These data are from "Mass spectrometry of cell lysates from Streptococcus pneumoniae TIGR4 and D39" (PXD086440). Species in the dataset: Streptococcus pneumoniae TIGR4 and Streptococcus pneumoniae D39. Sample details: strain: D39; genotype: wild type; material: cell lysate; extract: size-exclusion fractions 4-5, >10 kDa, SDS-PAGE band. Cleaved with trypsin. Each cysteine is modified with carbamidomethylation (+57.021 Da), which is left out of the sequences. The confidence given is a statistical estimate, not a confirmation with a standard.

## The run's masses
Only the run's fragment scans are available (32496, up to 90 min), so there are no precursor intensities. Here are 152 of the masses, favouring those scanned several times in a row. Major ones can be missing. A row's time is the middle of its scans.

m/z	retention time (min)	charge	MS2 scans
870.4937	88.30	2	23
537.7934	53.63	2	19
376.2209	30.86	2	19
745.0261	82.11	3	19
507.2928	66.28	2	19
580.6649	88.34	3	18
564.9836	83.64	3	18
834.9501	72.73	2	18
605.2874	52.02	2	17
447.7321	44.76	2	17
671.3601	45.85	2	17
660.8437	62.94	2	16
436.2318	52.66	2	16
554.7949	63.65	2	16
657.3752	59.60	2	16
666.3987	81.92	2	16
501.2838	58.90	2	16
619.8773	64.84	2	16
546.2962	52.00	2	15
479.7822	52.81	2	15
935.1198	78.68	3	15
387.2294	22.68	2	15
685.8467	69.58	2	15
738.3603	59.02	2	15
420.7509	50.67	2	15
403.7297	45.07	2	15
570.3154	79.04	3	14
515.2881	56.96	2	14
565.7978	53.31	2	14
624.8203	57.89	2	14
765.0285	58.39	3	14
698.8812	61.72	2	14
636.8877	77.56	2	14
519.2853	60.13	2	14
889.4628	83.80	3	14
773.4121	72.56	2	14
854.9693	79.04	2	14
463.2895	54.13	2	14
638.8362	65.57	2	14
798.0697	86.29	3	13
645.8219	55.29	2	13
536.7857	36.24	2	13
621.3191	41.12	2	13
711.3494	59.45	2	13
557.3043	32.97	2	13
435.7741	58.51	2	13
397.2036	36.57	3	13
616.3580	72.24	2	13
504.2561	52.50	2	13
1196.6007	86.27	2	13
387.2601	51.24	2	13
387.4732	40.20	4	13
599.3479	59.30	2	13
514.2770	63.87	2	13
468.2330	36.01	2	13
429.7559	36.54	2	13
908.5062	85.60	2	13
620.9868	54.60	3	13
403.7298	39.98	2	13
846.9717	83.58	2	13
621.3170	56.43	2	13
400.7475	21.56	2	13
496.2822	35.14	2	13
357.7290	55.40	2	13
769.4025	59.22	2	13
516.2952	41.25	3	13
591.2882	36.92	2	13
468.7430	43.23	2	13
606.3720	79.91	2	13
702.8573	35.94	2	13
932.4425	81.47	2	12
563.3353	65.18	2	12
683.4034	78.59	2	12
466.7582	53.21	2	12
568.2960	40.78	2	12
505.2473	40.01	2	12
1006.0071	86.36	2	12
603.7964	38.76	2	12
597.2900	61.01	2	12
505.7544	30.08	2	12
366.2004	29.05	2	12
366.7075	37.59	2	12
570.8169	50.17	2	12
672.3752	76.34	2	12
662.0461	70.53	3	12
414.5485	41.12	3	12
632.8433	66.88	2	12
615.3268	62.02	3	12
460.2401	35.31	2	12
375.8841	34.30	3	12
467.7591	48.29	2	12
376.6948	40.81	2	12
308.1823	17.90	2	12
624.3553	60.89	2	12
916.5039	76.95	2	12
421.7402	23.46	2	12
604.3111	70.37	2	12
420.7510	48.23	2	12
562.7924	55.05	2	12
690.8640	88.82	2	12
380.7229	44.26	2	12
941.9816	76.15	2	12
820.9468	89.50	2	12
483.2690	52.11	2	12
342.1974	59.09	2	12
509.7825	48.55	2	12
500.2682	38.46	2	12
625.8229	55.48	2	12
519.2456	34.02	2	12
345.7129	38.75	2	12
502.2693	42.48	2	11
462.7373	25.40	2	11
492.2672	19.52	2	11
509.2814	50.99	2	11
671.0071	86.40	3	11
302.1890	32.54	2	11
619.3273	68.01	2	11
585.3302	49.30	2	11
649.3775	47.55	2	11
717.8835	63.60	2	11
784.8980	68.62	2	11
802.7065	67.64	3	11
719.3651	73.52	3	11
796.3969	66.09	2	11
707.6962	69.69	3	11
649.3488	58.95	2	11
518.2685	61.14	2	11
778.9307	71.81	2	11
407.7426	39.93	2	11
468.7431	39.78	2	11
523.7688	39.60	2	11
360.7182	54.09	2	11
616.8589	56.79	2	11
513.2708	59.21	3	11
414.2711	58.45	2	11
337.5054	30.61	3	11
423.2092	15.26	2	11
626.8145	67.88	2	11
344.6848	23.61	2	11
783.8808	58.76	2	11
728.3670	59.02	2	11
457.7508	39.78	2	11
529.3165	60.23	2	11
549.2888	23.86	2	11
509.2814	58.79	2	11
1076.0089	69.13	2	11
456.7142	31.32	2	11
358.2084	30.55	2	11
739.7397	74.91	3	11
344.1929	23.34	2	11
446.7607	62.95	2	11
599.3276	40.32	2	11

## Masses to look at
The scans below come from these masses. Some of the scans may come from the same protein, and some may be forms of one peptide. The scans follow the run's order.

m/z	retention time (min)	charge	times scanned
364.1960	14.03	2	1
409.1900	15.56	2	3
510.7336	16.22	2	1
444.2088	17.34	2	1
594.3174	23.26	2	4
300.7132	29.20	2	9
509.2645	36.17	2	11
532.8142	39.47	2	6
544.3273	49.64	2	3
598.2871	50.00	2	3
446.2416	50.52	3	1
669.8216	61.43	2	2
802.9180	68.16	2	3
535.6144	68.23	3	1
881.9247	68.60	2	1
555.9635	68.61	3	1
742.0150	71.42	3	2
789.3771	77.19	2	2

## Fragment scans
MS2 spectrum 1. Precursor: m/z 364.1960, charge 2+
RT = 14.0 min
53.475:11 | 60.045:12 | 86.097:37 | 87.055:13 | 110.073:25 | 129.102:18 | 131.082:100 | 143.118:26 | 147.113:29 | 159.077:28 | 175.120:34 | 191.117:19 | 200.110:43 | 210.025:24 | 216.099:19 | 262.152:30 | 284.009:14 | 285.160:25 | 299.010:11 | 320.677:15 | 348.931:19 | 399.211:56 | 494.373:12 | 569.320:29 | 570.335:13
Ranking:
1. SAGIHSR, good, 90%
From: Phosphoenolpyruvate carboxylase (ppc, Q97QX6)
Annotated peaks:
53.475:11 unknown | 60.045:12 a1 | 86.097:37 Imm-L/I | 87.055:13 unknown | 110.073:25 Imm-H | 129.102:18 unknown | 131.082:100 a2 | 143.118:26 unknown | 147.113:29 unknown | 159.077:28 b2 | 175.120:34 y1 | 191.117:19 unknown | 200.110:43 unknown | 210.025:24 unknown | 216.099:19 b3 | 262.152:30 y2 | 284.009:14 unknown | 285.160:25 y5 2+ | 299.010:11 unknown | 320.677:15 unknown | 348.931:19 unknown | 399.211:56 y3 | 494.373:12 unknown | 569.320:29 y5 | 570.335:13 unknown

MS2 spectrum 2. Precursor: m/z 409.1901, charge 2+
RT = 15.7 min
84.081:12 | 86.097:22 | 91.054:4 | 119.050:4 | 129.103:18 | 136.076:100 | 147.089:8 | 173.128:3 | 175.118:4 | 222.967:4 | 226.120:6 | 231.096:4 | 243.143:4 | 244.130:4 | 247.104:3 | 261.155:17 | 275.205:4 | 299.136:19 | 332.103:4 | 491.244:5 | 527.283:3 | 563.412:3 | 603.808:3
Ranking: no confident match

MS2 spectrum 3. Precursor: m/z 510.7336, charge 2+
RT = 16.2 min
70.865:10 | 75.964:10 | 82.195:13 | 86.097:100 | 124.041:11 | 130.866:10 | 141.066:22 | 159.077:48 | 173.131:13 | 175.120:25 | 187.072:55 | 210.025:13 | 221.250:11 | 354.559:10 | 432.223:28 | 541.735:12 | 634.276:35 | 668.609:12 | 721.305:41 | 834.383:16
Ranking:
1. GELSSDQER, firm, 99%
From: Phosphoenolpyruvate carboxylase (ppc, Q97QX6)
Annotated peaks:
70.865:10 unknown | 75.964:10 unknown | 82.195:13 unknown | 86.097:100 Imm-L/I | 124.041:11 unknown | 130.866:10 unknown | 141.066:22 unknown | 159.077:48 a2 | 173.131:13 unknown | 175.120:25 y1 | 187.072:55 b2 | 210.025:13 unknown | 221.250:11 unknown | 354.559:10 unknown | 432.223:28 y3 | 541.735:12 unknown | 634.276:35 y5 | 668.609:12 unknown | 721.305:41 y6 | 834.383:16 y7

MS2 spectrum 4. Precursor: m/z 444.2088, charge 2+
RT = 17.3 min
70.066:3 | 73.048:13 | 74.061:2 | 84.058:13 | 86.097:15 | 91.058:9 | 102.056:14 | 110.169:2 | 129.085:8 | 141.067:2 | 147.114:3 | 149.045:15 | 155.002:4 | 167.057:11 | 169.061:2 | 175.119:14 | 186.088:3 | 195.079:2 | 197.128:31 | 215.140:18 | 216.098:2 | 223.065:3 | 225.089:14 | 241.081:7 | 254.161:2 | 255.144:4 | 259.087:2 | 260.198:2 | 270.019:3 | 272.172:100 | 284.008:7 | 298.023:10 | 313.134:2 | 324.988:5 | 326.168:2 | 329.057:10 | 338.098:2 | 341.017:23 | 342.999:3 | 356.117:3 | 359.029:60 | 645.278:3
Ranking:
1. ELEEDPR, good, 85%
From: Phosphoenolpyruvate carboxylase (ppc, Q97QX6)
Annotated peaks:
70.066:3 Imm-P | 73.048:13 unknown | 74.061:2 unknown | 84.058:13 unknown | 86.097:15 Imm-L/I | 91.058:9 unknown | 102.056:14 a1 | 110.169:2 unknown | 129.085:8 unknown | 141.067:2 unknown | 147.114:3 unknown | 149.045:15 unknown | 155.002:4 unknown | 167.057:11 unknown | 169.061:2 unknown | 175.119:14 y1 | 186.088:3 unknown | 195.079:2 unknown | 197.128:31 unknown | 215.140:18 a2 | 216.098:2 unknown | 223.065:3 unknown | 225.089:14 unknown | 241.081:7 unknown | 254.161:2 y2-H2O | 255.144:4 y2-NH3 | 259.087:2 unknown | 260.198:2 unknown | 270.019:3 unknown | 272.172:100 y2 | 284.008:7 unknown | 298.023:10 unknown | 313.134:2 unknown | 324.988:5 unknown | 326.168:2 unknown | 329.057:10 unknown | 338.098:2 unknown | 341.017:23 unknown | 342.999:3 unknown | 356.117:3 unknown | 359.029:60 unknown | 645.278:3 y5

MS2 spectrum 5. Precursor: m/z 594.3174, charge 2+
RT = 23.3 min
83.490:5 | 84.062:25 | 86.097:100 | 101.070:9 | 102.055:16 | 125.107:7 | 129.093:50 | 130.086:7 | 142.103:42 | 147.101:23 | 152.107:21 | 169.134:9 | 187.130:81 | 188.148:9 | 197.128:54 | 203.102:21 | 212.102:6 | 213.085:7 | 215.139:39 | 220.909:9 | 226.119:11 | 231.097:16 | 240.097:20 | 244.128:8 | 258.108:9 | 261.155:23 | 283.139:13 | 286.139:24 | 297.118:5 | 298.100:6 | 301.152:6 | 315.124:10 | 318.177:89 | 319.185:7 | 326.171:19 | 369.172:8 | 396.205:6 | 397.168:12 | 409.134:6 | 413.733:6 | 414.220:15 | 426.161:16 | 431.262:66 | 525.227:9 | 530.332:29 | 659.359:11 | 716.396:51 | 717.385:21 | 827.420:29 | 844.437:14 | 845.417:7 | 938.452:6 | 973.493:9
Ranking:
1. LTEQGEVIGNK, firm, 99%
From: Phosphoenolpyruvate carboxylase (ppc, Q97QX6)
Annotated peaks:
83.490:5 unknown | 84.062:25 unknown | 86.097:100 Imm-L/I | 101.070:9 Imm-Q | 102.055:16 Imm-E | 125.107:7 unknown | 129.093:50 unknown | 130.086:7 y1-NH3 | 142.103:42 unknown | 147.101:23 unknown | 152.107:21 unknown | 169.134:9 unknown | 187.130:81 unknown | 188.148:9 unknown | 197.128:54 b2-H2O | 203.102:21 int(TE-CO) | 212.102:6 unknown | 213.085:7 unknown | 215.139:39 b2 | 220.909:9 unknown | 226.119:11 unknown | 231.097:16 int(TE) | 240.097:20 int(EQ-H2O) | 244.128:8 y2-NH3 | 258.108:9 int(EQ) | 261.155:23 y2 | 283.139:13 unknown | 286.139:24 int(GEV) | 297.118:5 unknown | 298.100:6 unknown | 301.152:6 y3-NH3 | 315.124:10 unknown | 318.177:89 y3 | 319.185:7 unknown | 326.171:19 b3-H2O | 369.172:8 unknown | 396.205:6 unknown | 397.168:12 unknown | 409.134:6 unknown | 413.733:6 unknown | 414.220:15 y8-NH3 2+ | 426.161:16 unknown | 431.262:66 y4 | 525.227:9 unknown | 530.332:29 y5 | 659.359:11 unknown | 716.396:51 y7 | 717.385:21 unknown | 827.420:29 y8-NH3 | 844.437:14 unknown | 845.417:7 unknown | 938.452:6 unknown | 973.493:9 y9

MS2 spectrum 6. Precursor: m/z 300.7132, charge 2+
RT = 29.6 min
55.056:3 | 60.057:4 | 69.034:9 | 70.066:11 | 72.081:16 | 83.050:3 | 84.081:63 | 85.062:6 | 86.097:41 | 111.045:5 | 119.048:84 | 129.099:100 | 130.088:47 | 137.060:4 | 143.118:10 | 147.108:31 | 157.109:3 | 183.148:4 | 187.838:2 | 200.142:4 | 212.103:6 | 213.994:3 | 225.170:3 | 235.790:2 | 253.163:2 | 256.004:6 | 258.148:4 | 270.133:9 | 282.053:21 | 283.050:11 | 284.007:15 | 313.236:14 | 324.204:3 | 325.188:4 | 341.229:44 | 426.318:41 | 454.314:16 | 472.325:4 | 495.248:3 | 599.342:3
Ranking: unknown

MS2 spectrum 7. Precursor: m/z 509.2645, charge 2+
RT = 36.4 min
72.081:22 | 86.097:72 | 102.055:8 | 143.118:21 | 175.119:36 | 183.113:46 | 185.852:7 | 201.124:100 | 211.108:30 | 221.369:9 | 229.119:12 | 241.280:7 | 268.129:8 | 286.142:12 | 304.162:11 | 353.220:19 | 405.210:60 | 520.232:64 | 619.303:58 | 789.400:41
Ranking:
1. EVGLVDTER, firm, 99%
From: Phosphoenolpyruvate carboxylase (ppc, Q97QX6)
Annotated peaks:
72.081:22 Imm-V | 86.097:72 Imm-L/I | 102.055:8 a1 | 143.118:21 unknown | 175.119:36 y1 | 183.113:46 unknown | 185.852:7 unknown | 201.124:100 a2 | 211.108:30 b2-H2O | 221.369:9 unknown | 229.119:12 b2 | 241.280:7 unknown | 268.129:8 b3-H2O | 286.142:12 b3 | 304.162:11 y2 | 353.220:19 unknown | 405.210:60 y3 | 520.232:64 y4 | 619.303:58 y5 | 789.400:41 y7

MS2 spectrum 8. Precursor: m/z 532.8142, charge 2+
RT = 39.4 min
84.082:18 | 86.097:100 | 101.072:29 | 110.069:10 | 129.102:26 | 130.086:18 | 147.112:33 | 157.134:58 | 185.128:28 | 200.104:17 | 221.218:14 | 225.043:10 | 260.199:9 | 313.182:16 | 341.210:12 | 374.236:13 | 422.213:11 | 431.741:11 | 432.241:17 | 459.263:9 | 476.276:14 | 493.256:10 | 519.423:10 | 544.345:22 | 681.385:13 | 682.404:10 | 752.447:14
Ranking:
1. LAQAHGLNLK, firm, 99%
From: Phosphoenolpyruvate carboxylase (ppc, Q97QX6)
Annotated peaks:
84.082:18 Imm-K-NH3 | 86.097:100 Imm-L/I | 101.072:29 Imm-Q | 110.069:10 Imm-H | 129.102:26 y1-H2O | 130.086:18 y1-NH3 | 147.112:33 y1 | 157.134:58 a2 | 185.128:28 b2 | 200.104:17 int(AQ) | 221.218:14 unknown | 225.043:10 unknown | 260.199:9 y2 | 313.182:16 b3 | 341.210:12 y6 2+ | 374.236:13 y3 | 422.213:11 int(HGLN) | 431.741:11 unknown | 432.241:17 y8-NH3 2+ | 459.263:9 unknown | 476.276:14 y9 2+ | 493.256:10 unknown | 519.423:10 unknown | 544.345:22 y5 | 681.385:13 unknown | 682.404:10 unknown | 752.447:14 y7

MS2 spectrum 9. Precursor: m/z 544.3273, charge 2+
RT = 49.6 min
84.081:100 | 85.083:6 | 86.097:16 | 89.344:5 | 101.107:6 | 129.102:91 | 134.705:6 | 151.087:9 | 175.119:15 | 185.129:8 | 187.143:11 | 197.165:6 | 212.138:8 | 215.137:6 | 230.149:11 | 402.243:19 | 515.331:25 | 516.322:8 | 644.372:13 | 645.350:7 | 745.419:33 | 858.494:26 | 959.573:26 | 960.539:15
Ranking:
1. KTITEIGGLR, firm, 99%
From: Phosphoenolpyruvate carboxylase (ppc, Q97QX6)
Annotated peaks:
84.081:100 Imm-K-NH3 | 85.083:6 Imm-K-NH3 isotope | 86.097:16 Imm-L/I | 89.344:5 unknown | 101.107:6 a1 | 129.102:91 unknown | 134.705:6 unknown | 151.087:9 unknown | 175.119:15 y1 | 185.129:8 unknown | 187.143:11 unknown | 197.165:6 unknown | 212.138:8 b2-H2O | 215.137:6 unknown | 230.149:11 b2 | 402.243:19 y4 | 515.331:25 y5 | 516.322:8 unknown | 644.372:13 y6 | 645.350:7 unknown | 745.419:33 y7 | 858.494:26 y8 | 959.573:26 unknown | 960.539:15 unknown

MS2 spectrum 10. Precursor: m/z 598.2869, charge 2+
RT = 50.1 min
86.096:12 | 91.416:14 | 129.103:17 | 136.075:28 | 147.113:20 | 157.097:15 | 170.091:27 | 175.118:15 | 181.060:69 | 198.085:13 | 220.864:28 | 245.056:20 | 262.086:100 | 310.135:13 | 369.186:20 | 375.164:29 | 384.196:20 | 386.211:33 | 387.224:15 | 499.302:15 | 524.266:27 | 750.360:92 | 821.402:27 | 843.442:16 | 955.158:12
Ranking:
1. NM[+15.9949]LAPETFEK, firm, 99%
From: Phosphoenolpyruvate carboxylase (ppc, Q97QX6)
Annotated peaks:
86.096:12 Imm-L/I | 91.416:14 unknown | 129.103:17 y1-H2O | 136.075:28 unknown | 147.113:20 y1 | 157.097:15 unknown | 170.091:27 unknown | 175.118:15 unknown | 181.060:69 unknown | 198.085:13 b2-CH4SO | 220.864:28 unknown | 245.056:20 b2-NH3 | 262.086:100 b2 | 310.135:13 unknown | 369.186:20 unknown | 375.164:29 b3 | 384.196:20 unknown | 386.211:33 unknown | 387.224:15 unknown | 499.302:15 unknown | 524.266:27 y4 | 750.360:92 y6 | 821.402:27 y7 | 843.442:16 unknown | 955.158:12 unknown

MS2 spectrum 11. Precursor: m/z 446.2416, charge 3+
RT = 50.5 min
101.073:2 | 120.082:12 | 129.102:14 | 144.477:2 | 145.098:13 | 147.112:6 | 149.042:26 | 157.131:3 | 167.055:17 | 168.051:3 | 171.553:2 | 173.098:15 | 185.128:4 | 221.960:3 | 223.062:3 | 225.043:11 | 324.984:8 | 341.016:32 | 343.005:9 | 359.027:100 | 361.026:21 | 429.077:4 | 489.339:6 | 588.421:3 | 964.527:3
Ranking: not identified

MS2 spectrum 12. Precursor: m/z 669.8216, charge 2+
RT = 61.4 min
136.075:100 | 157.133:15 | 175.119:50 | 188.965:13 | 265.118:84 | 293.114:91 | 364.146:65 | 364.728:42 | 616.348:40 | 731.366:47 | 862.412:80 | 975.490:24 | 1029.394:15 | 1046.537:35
Ranking:
1. YEAIMDQVVDR, firm, 99%
From: a variant or close relative of Phosphoenolpyruvate carboxylase (ppc, Q97QX6)
Annotated peaks:
136.075:100 Imm-Y | 157.133:15 unknown | 175.119:50 y1 | 188.965:13 unknown | 265.118:84 a2 | 293.114:91 b2 | 364.146:65 b3 | 364.728:42 unknown | 616.348:40 y5 | 731.366:47 y6 | 862.412:80 y7 | 975.490:24 y8 | 1029.394:15 unknown | 1046.537:35 y9

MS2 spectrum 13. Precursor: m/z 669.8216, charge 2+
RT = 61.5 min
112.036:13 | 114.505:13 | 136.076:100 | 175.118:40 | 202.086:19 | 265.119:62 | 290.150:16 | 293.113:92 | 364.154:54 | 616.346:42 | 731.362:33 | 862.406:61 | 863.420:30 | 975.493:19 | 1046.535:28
The same precursor as scan 12 and at about the same time. Shared peaks include that scan's b2, b3, y1, y5, y6, y7, y8 and y9.
Ranking:
1. YEAIMDQVVDR, firm, 99%
From: a variant or close relative of Phosphoenolpyruvate carboxylase (ppc, Q97QX6)
Annotated peaks:
112.036:13 unknown | 114.505:13 unknown | 136.076:100 Imm-Y | 175.118:40 y1 | 202.086:19 unknown | 265.119:62 a2 | 290.150:16 y2 | 293.113:92 b2 | 364.154:54 b3 | 616.346:42 y5 | 731.362:33 y6 | 862.406:61 y7 | 863.420:30 unknown | 975.493:19 y8 | 1046.535:28 y9

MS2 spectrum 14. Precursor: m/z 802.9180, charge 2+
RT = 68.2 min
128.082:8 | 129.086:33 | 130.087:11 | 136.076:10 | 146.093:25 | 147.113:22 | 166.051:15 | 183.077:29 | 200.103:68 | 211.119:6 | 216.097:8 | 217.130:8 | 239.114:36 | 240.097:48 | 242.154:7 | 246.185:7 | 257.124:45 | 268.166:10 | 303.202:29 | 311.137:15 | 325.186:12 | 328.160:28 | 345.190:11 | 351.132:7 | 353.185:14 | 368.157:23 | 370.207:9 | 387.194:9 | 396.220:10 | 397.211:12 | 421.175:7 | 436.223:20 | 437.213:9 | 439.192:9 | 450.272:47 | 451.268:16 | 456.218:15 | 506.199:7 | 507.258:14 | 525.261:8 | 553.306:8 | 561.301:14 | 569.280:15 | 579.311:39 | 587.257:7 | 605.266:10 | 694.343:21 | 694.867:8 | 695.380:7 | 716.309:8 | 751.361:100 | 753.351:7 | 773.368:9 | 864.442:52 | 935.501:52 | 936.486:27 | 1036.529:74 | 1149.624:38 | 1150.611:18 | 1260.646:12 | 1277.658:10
Ranking:
1. AQQQLTAIGDEFGVK, firm, 99%
From: Phosphoenolpyruvate carboxylase (ppc, Q97QX6)
Annotated peaks:
128.082:8 unknown | 129.086:33 unknown | 130.087:11 y1-NH3 | 136.076:10 unknown | 146.093:25 unknown | 147.113:22 y1 | 166.051:15 unknown | 183.077:29 b2-NH3 | 200.103:68 b2 | 211.119:6 unknown | 216.097:8 unknown | 217.130:8 unknown | 239.114:36 unknown | 240.097:48 unknown | 242.154:7 unknown | 246.185:7 y2 | 257.124:45 int(QQ) | 268.166:10 unknown | 303.202:29 y3 | 311.137:15 b3-NH3 | 325.186:12 unknown | 328.160:28 b3 | 345.190:11 unknown | 351.132:7 unknown | 353.185:14 unknown | 368.157:23 unknown | 370.207:9 int(QQL) | 387.194:9 unknown | 396.220:10 unknown | 397.211:12 unknown | 421.175:7 unknown | 436.223:20 unknown | 437.213:9 unknown | 439.192:9 b4-NH3 | 450.272:47 y4 | 451.268:16 unknown | 456.218:15 b4 | 506.199:7 unknown | 507.258:14 unknown | 525.261:8 unknown | 553.306:8 unknown | 561.301:14 y5-H2O | 569.280:15 unknown | 579.311:39 y5 | 587.257:7 unknown | 605.266:10 unknown | 694.343:21 y6 | 694.867:8 y13-NH3 2+ | 695.380:7 unknown | 716.309:8 unknown | 751.361:100 y7 | 753.351:7 unknown | 773.368:9 unknown | 864.442:52 y8 | 935.501:52 unknown | 936.486:27 unknown | 1036.529:74 y10 | 1149.624:38 y11 | 1150.611:18 unknown | 1260.646:12 y12-NH3 | 1277.658:10 y12

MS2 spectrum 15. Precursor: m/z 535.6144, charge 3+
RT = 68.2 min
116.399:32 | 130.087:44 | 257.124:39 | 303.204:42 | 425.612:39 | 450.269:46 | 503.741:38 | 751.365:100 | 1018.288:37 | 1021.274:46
Same neutral mass as scan 14, at another charge and at about the same time. The peaks in common include that scan's y3, y4 and y7.
Ranking:
1. AQQQLTAIGDEFGVK, tentative, 60%
From: Phosphoenolpyruvate carboxylase (ppc, Q97QX6), if the peptide is right
Annotated peaks:
116.399:32 unknown | 130.087:44 y1-NH3 | 257.124:39 int(QQ) | 303.204:42 y3 | 425.612:39 unknown | 450.269:46 y4 | 503.741:38 unknown | 751.365:100 y7 | 1018.288:37 unknown | 1021.274:46 unknown

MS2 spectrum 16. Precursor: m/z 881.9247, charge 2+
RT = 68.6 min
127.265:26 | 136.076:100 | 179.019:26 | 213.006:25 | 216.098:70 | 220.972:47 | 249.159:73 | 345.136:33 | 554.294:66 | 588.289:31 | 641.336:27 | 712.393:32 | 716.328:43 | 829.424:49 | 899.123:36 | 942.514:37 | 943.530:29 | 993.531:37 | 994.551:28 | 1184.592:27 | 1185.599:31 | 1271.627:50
Ranking:
1. SQEFSNQLLQSYYR, firm, 99%
From: DNA polymerase III PolC-type (polC, Q04MH6)
Annotated peaks:
127.265:26 unknown | 136.076:100 Imm-Y | 179.019:26 unknown | 213.006:25 unknown | 216.098:70 b2 | 220.972:47 unknown | 249.159:73 unknown | 345.136:33 b3 | 554.294:66 unknown | 588.289:31 y4 | 641.336:27 unknown | 712.393:32 unknown | 716.328:43 y5 | 829.424:49 y6 | 899.123:36 unknown | 942.514:37 y7 | 943.530:29 unknown | 993.531:37 unknown | 994.551:28 unknown | 1184.592:27 y9 | 1185.599:31 y9 isotope | 1271.627:50 y10

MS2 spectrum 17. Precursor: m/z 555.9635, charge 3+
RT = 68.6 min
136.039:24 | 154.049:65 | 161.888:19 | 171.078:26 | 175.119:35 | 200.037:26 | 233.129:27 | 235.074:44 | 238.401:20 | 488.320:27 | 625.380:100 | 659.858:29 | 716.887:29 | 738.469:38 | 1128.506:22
Ranking:
1. SM[+15.9949]LDLTNHIHSLLR, good, 90%
From: Phosphoenolpyruvate carboxylase (ppc, Q97QX6)
Annotated peaks:
136.039:24 unknown | 154.049:65 unknown | 161.888:19 unknown | 171.078:26 b2-CH4SO | 175.119:35 y1 | 200.037:26 unknown | 233.129:27 unknown | 235.074:44 b2 | 238.401:20 unknown | 488.320:27 y4 | 625.380:100 y5 | 659.858:29 y11 2+ | 716.887:29 unknown | 738.469:38 y6 | 1128.506:22 unknown

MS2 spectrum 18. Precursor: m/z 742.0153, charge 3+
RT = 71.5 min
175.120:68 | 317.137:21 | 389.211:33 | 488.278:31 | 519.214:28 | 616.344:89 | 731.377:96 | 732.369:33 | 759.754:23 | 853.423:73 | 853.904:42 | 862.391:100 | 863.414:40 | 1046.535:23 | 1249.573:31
Compared with scan 12, the neutral mass is about 885.40 Da heavier. Recurring here: scan 12's y1, y5, y6 and y9.
Ranking:
1. SDTNTPNRYEAIMDQVVDR, good, 90%
From: a variant or close relative of Phosphoenolpyruvate carboxylase (ppc, Q97QX6)
Annotated peaks:
175.120:68 y1 | 317.137:21 unknown | 389.211:33 y3 | 488.278:31 y4 | 519.214:28 b5 | 616.344:89 y5 | 731.377:96 y6 | 732.369:33 unknown | 759.754:23 unknown | 853.423:73 y14 2+ | 853.904:42 unknown | 862.391:100 unknown | 863.414:40 unknown | 1046.535:23 y9 | 1249.573:31 unknown

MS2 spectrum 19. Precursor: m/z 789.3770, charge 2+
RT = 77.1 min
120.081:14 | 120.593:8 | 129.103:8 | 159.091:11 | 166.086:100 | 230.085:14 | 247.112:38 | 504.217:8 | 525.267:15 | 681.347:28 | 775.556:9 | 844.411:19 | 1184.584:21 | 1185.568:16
Ranking:
1. VM[+15.9949]FPGWYGVGSSFK, good, 90%
From: Phosphoenolpyruvate carboxylase (ppc, Q97QX6)
Annotated peaks:
120.081:14 Imm-F | 120.593:8 unknown | 129.103:8 y1-H2O | 159.091:11 Imm-W | 166.086:100 unknown | 230.085:14 unknown | 247.112:38 b2 | 504.217:8 unknown | 525.267:15 y5 | 681.347:28 y7 | 775.556:9 unknown | 844.411:19 y8 | 1184.584:21 y11 | 1185.568:16 unknown

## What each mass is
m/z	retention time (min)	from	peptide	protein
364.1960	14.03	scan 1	SAGIHSR	ppc
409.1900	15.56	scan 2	unknown	-
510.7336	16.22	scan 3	GELSSDQER	ppc
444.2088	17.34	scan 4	ELEEDPR	ppc
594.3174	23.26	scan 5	LTEQGEVIGNK	ppc
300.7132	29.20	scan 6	unknown	-
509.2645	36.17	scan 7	EVGLVDTER	ppc
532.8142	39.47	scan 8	LAQAHGLNLK	ppc
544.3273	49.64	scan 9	KTITEIGGLR	ppc
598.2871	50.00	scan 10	NM[+15.9949]LAPETFEK	ppc
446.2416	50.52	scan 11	unknown	-
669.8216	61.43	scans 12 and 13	YEAIMDQVVDR	a variant or close relative of ppc
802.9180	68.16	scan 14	AQQQLTAIGDEFGVK	ppc
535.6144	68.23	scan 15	AQQQLTAIGDEFGVK (uncertain)	ppc, if the peptide is right
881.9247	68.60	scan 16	SQEFSNQLLQSYYR	polC
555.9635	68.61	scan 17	SM[+15.9949]LDLTNHIHSLLR	ppc
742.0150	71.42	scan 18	SDTNTPNRYEAIMDQVVDR	a variant or close relative of ppc
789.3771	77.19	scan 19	VM[+15.9949]FPGWYGVGSSFK	ppc

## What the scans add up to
- Scans 1, 3, 4, 5, 7, 8, 9, 10, 12, 13, 14, 17, 18 and 19: 13 peptides of Phosphoenolpyruvate carboxylase (ppc, Q97QX6) or of its close relatives. Scan 15 may belong here too.